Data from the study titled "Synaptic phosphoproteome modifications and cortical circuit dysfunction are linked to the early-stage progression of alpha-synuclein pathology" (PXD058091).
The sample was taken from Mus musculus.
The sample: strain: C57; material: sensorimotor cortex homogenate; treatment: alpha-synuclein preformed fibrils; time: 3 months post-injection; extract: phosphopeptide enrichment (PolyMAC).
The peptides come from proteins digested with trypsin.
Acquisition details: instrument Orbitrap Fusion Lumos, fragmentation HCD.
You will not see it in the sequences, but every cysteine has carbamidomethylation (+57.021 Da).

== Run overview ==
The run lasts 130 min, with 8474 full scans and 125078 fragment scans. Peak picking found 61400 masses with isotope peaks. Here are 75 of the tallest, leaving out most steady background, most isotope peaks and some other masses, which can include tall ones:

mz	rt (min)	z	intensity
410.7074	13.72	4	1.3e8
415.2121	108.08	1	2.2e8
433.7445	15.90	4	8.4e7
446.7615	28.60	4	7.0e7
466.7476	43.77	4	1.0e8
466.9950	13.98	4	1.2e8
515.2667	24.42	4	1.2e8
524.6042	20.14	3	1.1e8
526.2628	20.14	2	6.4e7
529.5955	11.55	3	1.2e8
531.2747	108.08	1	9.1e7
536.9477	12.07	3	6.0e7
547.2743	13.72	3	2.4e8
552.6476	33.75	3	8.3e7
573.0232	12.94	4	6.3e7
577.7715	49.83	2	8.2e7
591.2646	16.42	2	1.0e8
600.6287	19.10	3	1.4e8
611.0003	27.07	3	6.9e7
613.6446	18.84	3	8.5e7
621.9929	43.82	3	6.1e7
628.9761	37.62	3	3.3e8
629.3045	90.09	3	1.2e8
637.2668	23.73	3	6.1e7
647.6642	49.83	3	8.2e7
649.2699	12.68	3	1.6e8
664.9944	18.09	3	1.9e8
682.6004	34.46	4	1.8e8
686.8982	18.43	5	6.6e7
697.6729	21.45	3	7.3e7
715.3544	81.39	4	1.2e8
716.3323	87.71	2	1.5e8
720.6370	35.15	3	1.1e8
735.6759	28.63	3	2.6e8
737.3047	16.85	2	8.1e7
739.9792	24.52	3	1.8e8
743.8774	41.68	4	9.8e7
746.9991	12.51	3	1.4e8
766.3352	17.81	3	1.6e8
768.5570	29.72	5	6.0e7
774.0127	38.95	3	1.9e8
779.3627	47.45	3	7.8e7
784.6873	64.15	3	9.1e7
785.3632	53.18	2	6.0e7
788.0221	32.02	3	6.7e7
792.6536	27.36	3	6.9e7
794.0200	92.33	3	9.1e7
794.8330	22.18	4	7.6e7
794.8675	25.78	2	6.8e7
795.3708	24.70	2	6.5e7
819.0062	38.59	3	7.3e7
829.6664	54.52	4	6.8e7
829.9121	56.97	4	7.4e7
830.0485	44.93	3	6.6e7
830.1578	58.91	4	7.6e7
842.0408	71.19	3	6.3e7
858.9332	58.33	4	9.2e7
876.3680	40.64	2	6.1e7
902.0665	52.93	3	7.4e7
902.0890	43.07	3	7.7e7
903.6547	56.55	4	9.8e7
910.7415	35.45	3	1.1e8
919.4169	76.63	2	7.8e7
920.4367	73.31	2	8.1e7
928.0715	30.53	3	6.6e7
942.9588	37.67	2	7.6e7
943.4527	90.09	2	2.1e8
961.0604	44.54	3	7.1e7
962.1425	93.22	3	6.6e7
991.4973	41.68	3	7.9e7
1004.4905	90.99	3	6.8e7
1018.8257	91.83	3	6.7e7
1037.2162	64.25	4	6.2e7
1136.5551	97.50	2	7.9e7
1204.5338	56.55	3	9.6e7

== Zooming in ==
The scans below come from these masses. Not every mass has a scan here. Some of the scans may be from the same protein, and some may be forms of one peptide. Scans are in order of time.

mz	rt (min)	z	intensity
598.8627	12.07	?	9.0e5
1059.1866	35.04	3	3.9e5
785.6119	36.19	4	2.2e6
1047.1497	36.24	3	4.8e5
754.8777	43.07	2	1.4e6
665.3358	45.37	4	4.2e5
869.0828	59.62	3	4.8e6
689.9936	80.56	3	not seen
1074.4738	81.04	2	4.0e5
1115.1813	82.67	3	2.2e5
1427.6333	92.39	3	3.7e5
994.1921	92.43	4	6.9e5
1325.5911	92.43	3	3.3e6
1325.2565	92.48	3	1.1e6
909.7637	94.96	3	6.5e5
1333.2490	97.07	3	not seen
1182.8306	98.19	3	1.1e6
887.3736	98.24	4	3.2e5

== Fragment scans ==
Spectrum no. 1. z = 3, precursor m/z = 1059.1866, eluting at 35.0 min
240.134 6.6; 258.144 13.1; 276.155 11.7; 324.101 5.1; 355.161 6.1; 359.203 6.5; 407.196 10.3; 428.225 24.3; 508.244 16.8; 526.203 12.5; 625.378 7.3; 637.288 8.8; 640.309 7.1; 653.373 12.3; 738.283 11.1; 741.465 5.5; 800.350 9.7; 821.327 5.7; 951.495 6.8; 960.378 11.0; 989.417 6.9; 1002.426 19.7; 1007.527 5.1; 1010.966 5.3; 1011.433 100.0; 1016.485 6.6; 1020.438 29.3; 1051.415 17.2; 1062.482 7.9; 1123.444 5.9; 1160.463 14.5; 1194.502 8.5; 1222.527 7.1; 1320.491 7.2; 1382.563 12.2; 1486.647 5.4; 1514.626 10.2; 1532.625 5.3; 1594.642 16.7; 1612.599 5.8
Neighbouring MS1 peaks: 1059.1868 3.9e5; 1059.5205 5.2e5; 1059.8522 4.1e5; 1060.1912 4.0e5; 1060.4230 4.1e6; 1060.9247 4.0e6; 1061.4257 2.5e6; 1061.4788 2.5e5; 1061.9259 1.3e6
Sequence: ARPSQLPEQSSSAQQNGSVSDIS(+79.97)PVQAAKK - 30%; else ARPSQLPEQSSSAQQNGSVS(+79.97)DISPVQAAKK - 10%; else ARPSQLPEQSSSAQQNGS(+79.97)VSDISPVQAAKK - 5%; else ARPSQLPEQSS(+79.97)SAQQNGSVSDISPVQAAKK - 5%; else something else - 50%
Source protein: Isoform 1 of Kinesin-like protein KIF2A (Kif2a, P28740-1) (or a close relative), if the peptide is right
Fragments explained for the leading candidate:
- 625.378: a6+
- 653.373: b6+
- 741.465: y7+
- 1007.527: b9+

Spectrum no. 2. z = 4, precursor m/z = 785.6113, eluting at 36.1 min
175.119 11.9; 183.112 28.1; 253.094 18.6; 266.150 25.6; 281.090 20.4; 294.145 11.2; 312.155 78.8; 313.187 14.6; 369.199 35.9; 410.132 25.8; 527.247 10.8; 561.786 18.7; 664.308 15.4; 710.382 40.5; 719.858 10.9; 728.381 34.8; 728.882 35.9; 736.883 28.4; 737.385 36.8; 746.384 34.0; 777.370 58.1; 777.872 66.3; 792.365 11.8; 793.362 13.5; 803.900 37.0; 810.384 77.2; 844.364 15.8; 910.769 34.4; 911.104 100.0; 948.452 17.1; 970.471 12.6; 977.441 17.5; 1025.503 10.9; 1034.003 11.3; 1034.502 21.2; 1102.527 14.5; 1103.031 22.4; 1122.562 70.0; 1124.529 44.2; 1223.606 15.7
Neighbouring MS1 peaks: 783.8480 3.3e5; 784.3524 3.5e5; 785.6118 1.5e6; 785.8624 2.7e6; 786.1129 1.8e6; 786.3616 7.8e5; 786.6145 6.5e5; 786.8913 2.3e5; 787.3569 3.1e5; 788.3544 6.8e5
Sequence: S(+79.97)LEPSENVHGAGGAFPASQTPSKPASADGHR - 90%
Source protein: Proto-oncogene tyrosine-protein kinase Src (Src, P05480)
Peaks accounted for:
- 175.119: y1+
- 183.112: b2-H3PO4+
- 253.094: a2+
- 281.090: b2+
- 312.155: b3-H3PO4+
- 313.187: int(PSK)
- 369.199: y3+
- 410.132: b3+
- 527.247: int(PSENV)
- 561.786: y11++
- 664.308: int(PSENVH)
- 719.858: y14++
- 793.362: y8-NH3+
- 803.900: y16++
- 810.384: y8+
- 910.769: y28+++
- 911.104: y28+++ isotope
- 1025.503: y10+
- 1034.003: y22++
- 1034.502: y22++ isotope
- 1102.527: y23++
- 1103.031: y23++ isotope
- 1122.562: y11+
- 1223.606: y12+

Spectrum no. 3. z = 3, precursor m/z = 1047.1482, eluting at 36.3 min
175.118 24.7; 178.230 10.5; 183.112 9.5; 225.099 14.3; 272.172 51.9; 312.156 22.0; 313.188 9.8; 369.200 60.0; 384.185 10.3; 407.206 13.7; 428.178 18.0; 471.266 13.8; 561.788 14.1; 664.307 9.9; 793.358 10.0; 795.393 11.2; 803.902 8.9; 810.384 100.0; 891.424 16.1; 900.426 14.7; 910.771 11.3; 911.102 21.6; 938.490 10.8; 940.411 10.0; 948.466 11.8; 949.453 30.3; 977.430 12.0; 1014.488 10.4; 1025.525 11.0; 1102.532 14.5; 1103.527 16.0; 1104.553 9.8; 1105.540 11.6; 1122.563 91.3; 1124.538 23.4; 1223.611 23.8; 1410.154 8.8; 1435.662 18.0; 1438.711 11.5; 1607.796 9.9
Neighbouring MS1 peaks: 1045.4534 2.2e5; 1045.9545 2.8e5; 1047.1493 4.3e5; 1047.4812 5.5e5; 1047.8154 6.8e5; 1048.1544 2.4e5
The same neutral mass as scan 2, at another charge and at about the same time. Recurring here: scan 2's y8+, y10+, y11+, y11++, y12+, y16++, y23++ and y28+++.
Sequence: S(+79.97)LEPSENVHGAGGAFPASQTPSKPASADGHR - 80%; else SLEPS(+79.97)ENVHGAGGAFPASQTPSKPASADGHR - 10%
Source protein: Proto-oncogene tyrosine-protein kinase Src (Src, P05480)
Fragments explained for the leading candidate:
- 175.118: y1+
- 183.112: b2-H3PO4+
- 312.156: b3-H3PO4+
- 313.188: int(PSK)
- 369.200: y3+
- 384.185: int(PASQ)
- 428.178: int(PSEN)
- 561.788: y11++
- 664.307: int(PSENVH)
- 793.358: y8-NH3+
- 795.393: y16-NH3++
- 803.902: y16++
- 810.384: y8+
- 910.771: y28+++
- 911.102: y28+++ isotope
- 938.490: y9+
- 1014.488: prec-H3PO4+++
- 1025.525: y10+
- 1102.532: y23++
- 1103.527: b11-H3PO4+
- 1104.553: y11-H2O+
- 1105.540: y11-NH3+
- 1122.563: y11+
- 1223.611: y12+
- 1435.662: b15-H3PO4+
- 1438.711: y14+

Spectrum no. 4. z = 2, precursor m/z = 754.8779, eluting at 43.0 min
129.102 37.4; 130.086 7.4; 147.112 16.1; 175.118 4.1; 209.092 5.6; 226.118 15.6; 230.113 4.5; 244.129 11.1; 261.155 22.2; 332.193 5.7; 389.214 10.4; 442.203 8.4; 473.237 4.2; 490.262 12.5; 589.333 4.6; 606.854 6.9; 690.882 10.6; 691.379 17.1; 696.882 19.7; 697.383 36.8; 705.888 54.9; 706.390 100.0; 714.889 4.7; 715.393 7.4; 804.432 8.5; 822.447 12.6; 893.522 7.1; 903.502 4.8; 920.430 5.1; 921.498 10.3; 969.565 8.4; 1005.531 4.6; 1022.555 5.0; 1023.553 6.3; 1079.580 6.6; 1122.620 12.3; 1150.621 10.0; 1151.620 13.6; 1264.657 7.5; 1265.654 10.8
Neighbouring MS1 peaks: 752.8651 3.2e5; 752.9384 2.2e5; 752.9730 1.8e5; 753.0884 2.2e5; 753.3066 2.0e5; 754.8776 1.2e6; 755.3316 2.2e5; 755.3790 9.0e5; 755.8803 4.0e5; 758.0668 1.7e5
Sequence: (+42.01)-SS(+79.97)SRPVALVTGANK - 65%; else (+42.01)-S(+79.97)SSRPVALVTGANK - 25%; else (+42.01)-SSS(+79.97)RPVALVTGANK - 10%
Source protein: Carbonyl reductase [NADPH] 1 (Cbr1, P48758)
Fragments explained for the leading candidate:
- 129.102: y1-H2O+
- 130.086: y1-NH3+
- 147.112: y1+
- 230.113: int(TGA)
- 244.129: y2-NH3+
- 261.155: y2+
- 332.193: y3+
- 389.214: y4+
- 442.203: b4-H3PO4+
- 473.237: y5-NH3+
- 490.262: y5+
- 589.333: y6+
- 606.854: y12++
- 705.888: prec-H3PO4++
- 822.447: b8-H3PO4+
- 920.430: b8+
- 921.498: b9-H3PO4+
- 969.565: y10+
- 1022.555: b10-H3PO4+
- 1023.553: b10-H3PO4+ isotope
- 1079.580: b11-H3PO4+
- 1150.621: b12-H3PO4+
- 1151.620: b12-H3PO4+ isotope
- 1264.657: b13-H3PO4+
- 1265.654: b13-H3PO4+ isotope

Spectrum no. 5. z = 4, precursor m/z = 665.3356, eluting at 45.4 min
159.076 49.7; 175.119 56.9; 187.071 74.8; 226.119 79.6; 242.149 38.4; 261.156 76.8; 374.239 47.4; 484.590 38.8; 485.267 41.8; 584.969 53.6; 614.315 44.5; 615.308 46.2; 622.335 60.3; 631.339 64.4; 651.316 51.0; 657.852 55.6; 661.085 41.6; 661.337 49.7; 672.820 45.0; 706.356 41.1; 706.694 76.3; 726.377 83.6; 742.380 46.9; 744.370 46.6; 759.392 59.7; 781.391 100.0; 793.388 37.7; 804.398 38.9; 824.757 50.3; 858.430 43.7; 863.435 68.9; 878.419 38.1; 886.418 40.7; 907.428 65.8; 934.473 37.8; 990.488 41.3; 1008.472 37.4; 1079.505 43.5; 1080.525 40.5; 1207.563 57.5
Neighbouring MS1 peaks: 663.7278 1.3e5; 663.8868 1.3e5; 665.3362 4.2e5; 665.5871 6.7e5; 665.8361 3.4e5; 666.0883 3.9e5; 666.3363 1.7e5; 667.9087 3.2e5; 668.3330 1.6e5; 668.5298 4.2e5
Sequence: ADLQNHLDTAQHALQDKQQELNK - 99%
Source protein: Early endosome antigen 1 (Eea1, Q8BL66)
Peaks accounted for:
- 159.076: a2+
- 187.071: b2+
- 242.149: int(LQ)
- 261.156: y2+
- 374.239: y3+
- 484.590: y12+++
- 485.267: y4-H2O+
- 614.315: y5-NH3+
- 622.335: y10++
- 631.339: y5+
- 657.852: y11++
- 661.085: prec-NH3++++
- 661.337: prec-NH3++++ isotope
- 672.820: b12++
- 706.356: y18+++
- 706.694: y18+++ isotope
- 726.377: y12++
- 742.380: y6-NH3+
- 744.370: y19+++
- 759.392: y6+
- 824.757: y21+++
- 886.418: b16++
- 907.428: b8+
- 1008.472: b9+
- 1079.505: b10+
- 1207.563: b11+

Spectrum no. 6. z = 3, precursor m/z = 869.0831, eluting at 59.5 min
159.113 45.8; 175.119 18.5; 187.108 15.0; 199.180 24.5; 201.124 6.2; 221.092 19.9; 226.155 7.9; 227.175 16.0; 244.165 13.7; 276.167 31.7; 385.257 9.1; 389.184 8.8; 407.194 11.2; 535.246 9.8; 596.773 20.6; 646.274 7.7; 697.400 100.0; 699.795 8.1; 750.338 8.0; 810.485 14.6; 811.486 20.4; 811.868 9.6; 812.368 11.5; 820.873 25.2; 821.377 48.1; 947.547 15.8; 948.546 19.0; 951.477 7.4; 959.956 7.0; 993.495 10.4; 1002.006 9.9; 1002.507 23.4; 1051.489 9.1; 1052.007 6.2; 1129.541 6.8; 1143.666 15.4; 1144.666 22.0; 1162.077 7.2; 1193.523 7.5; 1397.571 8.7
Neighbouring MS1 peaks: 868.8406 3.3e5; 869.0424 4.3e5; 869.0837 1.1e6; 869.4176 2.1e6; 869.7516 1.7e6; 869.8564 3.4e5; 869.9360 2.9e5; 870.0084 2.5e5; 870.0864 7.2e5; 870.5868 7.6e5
Sequence: SVYGVTDETQSQS(+79.97)PVHIPSQPIR - 75%; else SVYGVTDETQS(+79.97)QSPVHIPSQPIR - 10%; else something else - 15%
Source protein: Regulator of G-protein signaling 6 (Rgs6, Q9Z2H2)
Fragments explained for the leading candidate:
- 159.113: a2+
- 175.119: y1+
- 187.108: b2+
- 385.257: y3+
- 389.184: b4-H2O+
- 407.194: b4+
- 697.400: y6+
- 810.485: y7+
- 947.547: y8+
- 948.546: y8+ isotope
- 1143.666: y10+

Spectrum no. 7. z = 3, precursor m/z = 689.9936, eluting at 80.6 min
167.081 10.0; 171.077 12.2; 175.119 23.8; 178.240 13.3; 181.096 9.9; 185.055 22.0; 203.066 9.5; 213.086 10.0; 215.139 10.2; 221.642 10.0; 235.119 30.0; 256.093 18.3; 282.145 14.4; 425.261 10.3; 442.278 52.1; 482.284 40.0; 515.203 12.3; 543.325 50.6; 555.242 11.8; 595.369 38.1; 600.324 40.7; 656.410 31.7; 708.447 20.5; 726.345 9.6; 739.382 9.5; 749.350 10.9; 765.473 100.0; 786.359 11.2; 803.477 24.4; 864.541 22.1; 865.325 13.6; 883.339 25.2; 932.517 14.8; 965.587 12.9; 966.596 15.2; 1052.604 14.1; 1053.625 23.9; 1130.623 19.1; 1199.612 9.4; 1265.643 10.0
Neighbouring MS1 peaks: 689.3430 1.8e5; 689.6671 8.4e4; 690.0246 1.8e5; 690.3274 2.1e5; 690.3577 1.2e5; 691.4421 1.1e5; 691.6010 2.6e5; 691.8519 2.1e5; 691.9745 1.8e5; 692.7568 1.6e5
Sequence: DSAPTTPTS(+79.97)PTEFLTPGLR - 85%; else DSAPTT(+79.97)PTSPTEFLTPGLR - 5%
Source protein: Sacsin (Sacs, Q9JLC8)
Fragments explained for the leading candidate:
- 175.119: y1+
- 185.055: b2-H2O+
- 203.066: b2+
- 221.642: y4++
- 256.093: b3-H2O+
- 442.278: y4+
- 543.325: y5+
- 555.242: b6-H2O+
- 600.324: y11-H3PO4++
- 656.410: y6+
- 803.477: y7+
- 932.517: y8+
- 1130.623: y10+

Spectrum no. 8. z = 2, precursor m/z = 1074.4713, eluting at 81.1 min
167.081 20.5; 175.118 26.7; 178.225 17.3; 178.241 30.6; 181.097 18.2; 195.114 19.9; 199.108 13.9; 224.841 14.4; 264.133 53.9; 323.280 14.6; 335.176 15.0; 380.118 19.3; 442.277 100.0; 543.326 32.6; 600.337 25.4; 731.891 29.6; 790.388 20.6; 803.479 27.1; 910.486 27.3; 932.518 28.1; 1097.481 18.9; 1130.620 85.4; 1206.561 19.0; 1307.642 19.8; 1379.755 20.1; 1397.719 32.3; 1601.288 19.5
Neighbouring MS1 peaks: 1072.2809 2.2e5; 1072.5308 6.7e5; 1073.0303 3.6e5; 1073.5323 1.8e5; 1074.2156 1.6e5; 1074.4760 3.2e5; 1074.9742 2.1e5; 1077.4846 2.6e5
Sequence: DSAPTT(+79.97)PTS(+79.97)PTEFLTPGLR - 25%; else DSAPT(+79.97)TPTS(+79.97)PTEFLTPGLR - 15%; else DS(+79.97)APTTPTS(+79.97)PTEFLTPGLR - 15%; else DS(+79.97)APTT(+79.97)PTSPTEFLTPGLR - 15%; else something else - 30%
Source protein: Sacsin (Sacs, Q9JLC8), if the peptide is right
Fragments explained for the leading candidate:
- 175.118: y1+
- 181.097: int(PT-H2O)
- 199.108: int(PT)
- 442.277: y4+
- 543.326: y5+
- 803.479: y7+
- 932.518: y8+
- 1130.620: y10+

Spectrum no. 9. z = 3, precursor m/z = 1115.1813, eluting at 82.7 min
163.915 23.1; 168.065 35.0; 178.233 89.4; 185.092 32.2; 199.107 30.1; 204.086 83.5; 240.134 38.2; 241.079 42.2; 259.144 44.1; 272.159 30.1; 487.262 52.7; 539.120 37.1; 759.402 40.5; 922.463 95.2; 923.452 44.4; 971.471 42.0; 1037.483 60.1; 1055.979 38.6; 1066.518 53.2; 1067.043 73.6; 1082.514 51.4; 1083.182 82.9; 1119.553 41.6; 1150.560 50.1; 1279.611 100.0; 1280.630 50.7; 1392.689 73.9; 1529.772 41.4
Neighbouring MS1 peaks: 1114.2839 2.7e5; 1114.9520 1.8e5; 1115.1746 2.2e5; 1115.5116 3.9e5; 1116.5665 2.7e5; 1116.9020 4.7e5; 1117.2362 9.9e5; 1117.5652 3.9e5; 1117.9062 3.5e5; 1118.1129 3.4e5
Sequence: VMGS(+79.97)PEKSDIYDVGAGQHLELDYASLEPSR - 70%; else VMGSPEKS(+79.97)DIYDVGAGQHLELDYASLEPSR - 15%; else something else - 15%
Source protein: Intermembrane lipid transfer protein VPS13C (Vps13c, Q8BX70)
Fragments explained for the leading candidate:
- 272.159: int(ASL)
- 759.402: y7+
- 922.463: y8+
- 971.471: y18++
- 1037.483: y9+
- 1082.514: prec-H3PO4+++
- 1150.560: y10+
- 1279.611: y11+
- 1392.689: y12+
- 1529.772: y13+

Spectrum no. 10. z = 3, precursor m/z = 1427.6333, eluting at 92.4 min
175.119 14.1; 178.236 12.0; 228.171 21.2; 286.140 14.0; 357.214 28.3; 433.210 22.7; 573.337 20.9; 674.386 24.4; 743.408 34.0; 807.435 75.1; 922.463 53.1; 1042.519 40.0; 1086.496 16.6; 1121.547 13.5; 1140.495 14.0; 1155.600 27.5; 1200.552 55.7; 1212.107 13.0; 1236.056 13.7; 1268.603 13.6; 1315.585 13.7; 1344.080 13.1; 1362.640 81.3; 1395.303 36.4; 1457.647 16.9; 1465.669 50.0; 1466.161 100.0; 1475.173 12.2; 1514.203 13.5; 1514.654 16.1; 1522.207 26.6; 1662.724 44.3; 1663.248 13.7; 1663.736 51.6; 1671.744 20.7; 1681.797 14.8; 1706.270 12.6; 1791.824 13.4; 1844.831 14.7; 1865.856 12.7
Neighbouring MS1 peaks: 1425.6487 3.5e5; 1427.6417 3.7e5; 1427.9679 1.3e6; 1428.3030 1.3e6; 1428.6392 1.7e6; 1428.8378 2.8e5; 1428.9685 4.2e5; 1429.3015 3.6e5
Sequence: VKEFGIS(+79.97)PSDIPFSQGGGSRPDLS(+79.97)PSYDYDDFSPSITR - 85%; else something else - 15%
Source protein: Isoform 1 of Kinesin-like protein KIF2A (Kif2a, P28740-1)
Peaks accounted for:
- 175.119: y1+
- 228.171: b2+
- 357.214: b3+
- 573.337: y5+
- 674.386: b6+
- 743.408: b7-H3PO4+
- 807.435: y7+
- 922.463: y8+
- 1042.519: b10-H3PO4+
- 1140.495: b10+
- 1155.600: b11-H3PO4+
- 1200.552: y10+
- 1236.056: y23-H3PO4++
- 1315.585: y11+
- 1465.669: y27-H3PO4++
- 1466.161: y27-H3PO4++ isotope
- 1514.654: y27++
- 1522.207: y28-H3PO4++
- 1662.724: y14+
- 1663.736: y14+ isotope
- 1844.831: y16-H3PO4+
- 1865.856: b18-H2O+

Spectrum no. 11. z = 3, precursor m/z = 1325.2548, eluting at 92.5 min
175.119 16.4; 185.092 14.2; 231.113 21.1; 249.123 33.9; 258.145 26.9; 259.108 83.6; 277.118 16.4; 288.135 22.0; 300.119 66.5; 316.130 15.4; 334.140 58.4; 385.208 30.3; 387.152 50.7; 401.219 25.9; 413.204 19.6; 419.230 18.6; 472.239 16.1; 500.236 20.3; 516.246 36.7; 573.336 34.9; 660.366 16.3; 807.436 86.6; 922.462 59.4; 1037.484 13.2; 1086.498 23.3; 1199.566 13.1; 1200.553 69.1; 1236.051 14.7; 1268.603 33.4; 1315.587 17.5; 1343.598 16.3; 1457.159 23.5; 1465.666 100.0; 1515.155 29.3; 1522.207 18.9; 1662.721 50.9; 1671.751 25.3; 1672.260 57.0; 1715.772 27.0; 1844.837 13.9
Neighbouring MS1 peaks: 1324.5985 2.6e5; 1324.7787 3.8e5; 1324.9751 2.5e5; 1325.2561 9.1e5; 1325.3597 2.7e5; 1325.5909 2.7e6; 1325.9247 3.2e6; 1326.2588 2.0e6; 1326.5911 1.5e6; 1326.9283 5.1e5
Against scan 10, the neutral mass is about 307.14 Da lighter. The peaks in common include scan 10's y1+, y5+, y7+, y8+, y10+, y11+ and y14+.
Sequence: EFGISPSDIPFSQGGGSRPDLS(+79.97)PSYDYDDFSPSITR - 90%
Source protein: Isoform 1 of Kinesin-like protein KIF2A (Kif2a, P28740-1)
Peaks accounted for:
- 175.119: y1+
- 185.092: int(SP)
- 249.123: a2+
- 258.145: int(GIS)
- 259.108: b2-H2O+
- 277.118: b2+
- 300.119: int(PSD)
- 316.130: b3-H2O+
- 334.140: b3+
- 385.208: int(ISPS)
- 387.152: int(SPSD)
- 413.204: int(PSDI)
- 516.246: b5-H2O+
- 573.336: y5+
- 660.366: y6+
- 807.436: y7+
- 922.462: y8+
- 1037.484: y9+
- 1199.566: b24-H3PO4++
- 1200.553: y10+
- 1236.051: y23-H3PO4++
- 1315.587: y11+
- 1343.598: y25-H3PO4++
- 1465.666: y27-H3PO4++
- 1522.207: y28-H3PO4++
- 1662.721: y14+
- 1671.751: y31-H3PO4++
- 1672.260: y31-H3PO4++ isotope
- 1844.837: y16-H3PO4+

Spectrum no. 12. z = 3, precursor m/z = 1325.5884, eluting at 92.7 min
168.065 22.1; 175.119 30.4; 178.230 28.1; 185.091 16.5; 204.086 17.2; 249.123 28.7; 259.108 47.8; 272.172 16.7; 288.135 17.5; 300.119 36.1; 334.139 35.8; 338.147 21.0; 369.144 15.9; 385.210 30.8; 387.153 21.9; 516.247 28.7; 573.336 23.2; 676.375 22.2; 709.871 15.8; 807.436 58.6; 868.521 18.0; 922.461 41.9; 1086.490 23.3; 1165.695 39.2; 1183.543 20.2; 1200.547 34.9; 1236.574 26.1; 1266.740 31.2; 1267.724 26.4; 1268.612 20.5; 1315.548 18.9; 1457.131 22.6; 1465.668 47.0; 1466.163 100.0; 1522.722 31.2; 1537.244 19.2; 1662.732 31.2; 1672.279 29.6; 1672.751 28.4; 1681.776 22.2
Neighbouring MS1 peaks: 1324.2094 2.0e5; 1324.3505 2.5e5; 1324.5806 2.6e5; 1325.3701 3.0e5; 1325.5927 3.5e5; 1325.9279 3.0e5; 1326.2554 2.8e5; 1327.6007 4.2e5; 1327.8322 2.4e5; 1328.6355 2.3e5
Sequence: EFGISPSDIPFSQGGGSRPDLS(+79.97)PSYDYDDFSPSITR via the M+1 peak - 40%; else EFGISPSDIPFS(+79.97)QGGGSRPDLSPSYDYDDFSPSITR via the M+1 peak - 10%; else EFGISPSDIPFSQGGGS(+79.97)RPDLSPSYDYDDFSPSITR via the M+1 peak - 10%; else something else - 40%
Source protein: Isoform 1 of Kinesin-like protein KIF2A (Kif2a, P28740-1), if the peptide is right
Fragments explained for the leading candidate:
- 175.119: y1+
- 249.123: a2+
- 259.108: b2-H2O+
- 300.119: int(PSD)
- 334.139: b3+
- 385.210: int(ISPS)
- 387.153: int(SPSD)
- 516.247: b5-H2O+
- 573.336: y5+
- 807.436: y7+
- 922.461: y8+
- 1200.547: y10+
- 1457.131: y26-H2O++
- 1465.668: y27-H3PO4++
- 1466.163: y27-H3PO4++ isotope
- 1662.732: y14+

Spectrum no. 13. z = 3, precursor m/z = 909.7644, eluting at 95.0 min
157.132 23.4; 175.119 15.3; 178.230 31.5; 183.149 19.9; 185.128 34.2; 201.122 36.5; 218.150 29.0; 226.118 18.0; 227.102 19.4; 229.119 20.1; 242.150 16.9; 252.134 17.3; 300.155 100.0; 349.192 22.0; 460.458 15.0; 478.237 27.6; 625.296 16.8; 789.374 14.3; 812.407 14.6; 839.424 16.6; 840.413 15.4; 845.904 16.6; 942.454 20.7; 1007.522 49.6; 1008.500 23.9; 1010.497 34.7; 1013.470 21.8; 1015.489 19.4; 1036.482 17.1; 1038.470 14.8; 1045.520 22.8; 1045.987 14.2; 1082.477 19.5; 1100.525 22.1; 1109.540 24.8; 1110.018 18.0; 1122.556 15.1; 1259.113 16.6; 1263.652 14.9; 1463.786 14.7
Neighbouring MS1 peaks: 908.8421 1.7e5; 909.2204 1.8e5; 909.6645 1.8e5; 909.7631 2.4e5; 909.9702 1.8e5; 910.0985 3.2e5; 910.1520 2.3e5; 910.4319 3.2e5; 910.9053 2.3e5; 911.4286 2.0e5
Sequence: IADLQS(+79.97)PLFRGPDDDPATLFEMAK - 90%
Source protein: Sacsin (Sacs, Q9JLC8)
Peaks accounted for:
- 157.132: a2+
- 185.128: b2+
- 201.122: y2-NH3+
- 218.150: y2+
- 229.119: int(DL)
- 242.150: int(LQ)
- 300.155: b3+
- 349.192: y3+
- 478.237: y4+
- 625.296: y5+
- 839.424: y7+
- 1007.522: y9+
- 1010.497: y18++
- 1122.556: y10+

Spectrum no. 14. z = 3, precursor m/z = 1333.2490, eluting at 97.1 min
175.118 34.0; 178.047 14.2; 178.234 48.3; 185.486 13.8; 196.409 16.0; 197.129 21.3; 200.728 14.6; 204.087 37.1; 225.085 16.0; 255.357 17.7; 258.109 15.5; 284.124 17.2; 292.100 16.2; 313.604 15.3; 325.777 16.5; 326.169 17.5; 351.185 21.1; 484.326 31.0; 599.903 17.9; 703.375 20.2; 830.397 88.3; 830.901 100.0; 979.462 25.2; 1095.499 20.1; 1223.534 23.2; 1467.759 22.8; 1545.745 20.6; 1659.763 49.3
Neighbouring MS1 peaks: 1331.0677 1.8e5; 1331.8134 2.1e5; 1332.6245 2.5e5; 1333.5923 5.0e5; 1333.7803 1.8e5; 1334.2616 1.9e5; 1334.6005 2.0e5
Sequence: YFRVDADVERFFNY(+79.97)CGLDPEELENLGMENFAR via the M+2 peak - 20%; else YFRVDADVERFFN(+0.98)Y(+79.97)CGLDPEELENLGMENFAR via the M+1 peak - 15%; else YFRVDADVERFFNY(+79.97)CGLDPEELEN(+0.98)LGMENFAR via the M+1 peak - 15%; else YFRVDADVERFFNY(+79.97)CGLDPEELENLGMEN(+0.98)FAR via the M+1 peak - 5%; else something else - 45%
Source protein: Protein FAM110B (Fam110b, Q8C739), if the peptide is right
Fragments explained for the leading candidate:
- 175.118: y1+
- 326.169: int(LDP)
- 830.397: b13++
- 830.901: b13++ isotope
- 1095.499: b9+
- 1545.745: b12+

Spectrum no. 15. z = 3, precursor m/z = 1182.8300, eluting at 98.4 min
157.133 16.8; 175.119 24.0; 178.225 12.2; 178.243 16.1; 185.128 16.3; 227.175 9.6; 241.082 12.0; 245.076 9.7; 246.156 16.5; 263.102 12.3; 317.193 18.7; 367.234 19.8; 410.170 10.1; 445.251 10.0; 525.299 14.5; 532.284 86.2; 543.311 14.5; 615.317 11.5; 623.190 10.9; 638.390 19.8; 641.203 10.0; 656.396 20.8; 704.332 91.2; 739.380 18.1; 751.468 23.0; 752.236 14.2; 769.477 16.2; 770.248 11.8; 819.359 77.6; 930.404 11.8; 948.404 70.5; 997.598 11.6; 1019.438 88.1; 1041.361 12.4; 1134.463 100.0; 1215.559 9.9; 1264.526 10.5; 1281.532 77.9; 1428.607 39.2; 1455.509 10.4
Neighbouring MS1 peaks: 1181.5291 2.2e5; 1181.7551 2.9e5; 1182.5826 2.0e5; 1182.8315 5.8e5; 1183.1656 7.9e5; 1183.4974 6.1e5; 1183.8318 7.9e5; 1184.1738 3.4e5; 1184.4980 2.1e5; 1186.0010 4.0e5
Sequence: ALLGTSLLLDGVES(+79.97)ES(+79.97)DEEFFDAEDGDSQAAR - 99%
Source protein: Intermembrane lipid transfer protein VPS13C (Vps13c, Q8BX70)
Peaks accounted for:
- 157.133: a2+
- 175.119: y1+
- 185.128: b2+
- 227.175: int(LL)
- 245.076: int(DE)
- 246.156: y2+
- 263.102: int(FD)
- 317.193: y3+
- 410.170: int(FFD)
- 445.251: y4+
- 525.299: b6-H2O+
- 532.284: y5+
- 543.311: b6+
- 638.390: b7-H2O+
- 656.396: b7+
- 704.332: y7+
- 751.468: b8-H2O+
- 769.477: b8+
- 819.359: y8+
- 948.404: y9+
- 997.598: b10+
- 1019.438: y10+
- 1134.463: y11+
- 1281.532: y12+
- 1428.607: y13+

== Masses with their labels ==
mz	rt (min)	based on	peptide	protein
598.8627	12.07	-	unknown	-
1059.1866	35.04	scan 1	ARPSQLPEQSSSAQQNGSVSDIS(+79.97)PVQAAKK (only a guess)	Kif2a (or a close relative), if the peptide is right
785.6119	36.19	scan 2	S(+79.97)LEPSENVHGAGGAFPASQTPSKPASADGHR	Src
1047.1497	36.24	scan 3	S(+79.97)LEPSENVHGAGGAFPASQTPSKPASADGHR (site uncertain)	Src
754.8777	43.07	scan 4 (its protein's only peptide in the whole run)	(+42.01)-SS(+79.97)SRPVALVTGANK (site uncertain)	Cbr1 (rests on one peptide)
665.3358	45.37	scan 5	ADLQNHLDTAQHALQDKQQELNK	Eea1
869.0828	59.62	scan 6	SVYGVTDETQSQS(+79.97)PVHIPSQPIR (site uncertain)	Rgs6
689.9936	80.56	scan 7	DSAPTTPTS(+79.97)PTEFLTPGLR (site uncertain)	Sacs
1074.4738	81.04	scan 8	DSAPTT(+79.97)PTS(+79.97)PTEFLTPGLR (only a guess)	Sacs, if the peptide is right
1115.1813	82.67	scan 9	VMGS(+79.97)PEKSDIYDVGAGQHLELDYASLEPSR (site uncertain)	Vps13c
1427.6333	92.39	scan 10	VKEFGIS(+79.97)PSDIPFSQGGGSRPDLS(+79.97)PSYDYDDFSPSITR	Kif2a
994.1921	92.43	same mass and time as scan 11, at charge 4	EFGISPSDIPFSQGGGSRPDLS(+79.97)PSYDYDDFSPSITR	Kif2a
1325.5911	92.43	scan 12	EFGISPSDIPFSQGGGSRPDLS(+79.97)PSYDYDDFSPSITR via the M+1 peak (only a guess)	Kif2a, if the peptide is right
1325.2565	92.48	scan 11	EFGISPSDIPFSQGGGSRPDLS(+79.97)PSYDYDDFSPSITR	Kif2a
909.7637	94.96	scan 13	IADLQS(+79.97)PLFRGPDDDPATLFEMAK	Sacs
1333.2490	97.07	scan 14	YFRVDADVERFFNY(+79.97)CGLDPEELENLGMENFAR via the M+2 peak (only a guess)	Fam110b, if the peptide is right
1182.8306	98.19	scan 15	ALLGTSLLLDGVES(+79.97)ES(+79.97)DEEFFDAEDGDSQAAR	Vps13c
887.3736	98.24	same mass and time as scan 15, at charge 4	ALLGTSLLLDGVES(+79.97)ES(+79.97)DEEFFDAEDGDSQAAR	Vps13c

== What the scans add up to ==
- Scans 7 and 13: 2 peptides of Sacsin (Sacs, Q9JLC8). These scans cover residues 1776-1799 and 4258-4276 of its 4582 residues. Scan 8 may belong here too.
- Scans 9 and 15: 2 peptides of Intermembrane lipid transfer protein VPS13C (Vps13c, Q8BX70). These scans cover residues 858-889 and 2439-2468 of its 3748 residues.
- Scans 10 and 11: 2 peptides of Isoform 1 of Kinesin-like protein KIF2A (Kif2a, P28740-1). These scans cover residues 522-559 of its 716 residues. Scans 1 and 12 may belong here too.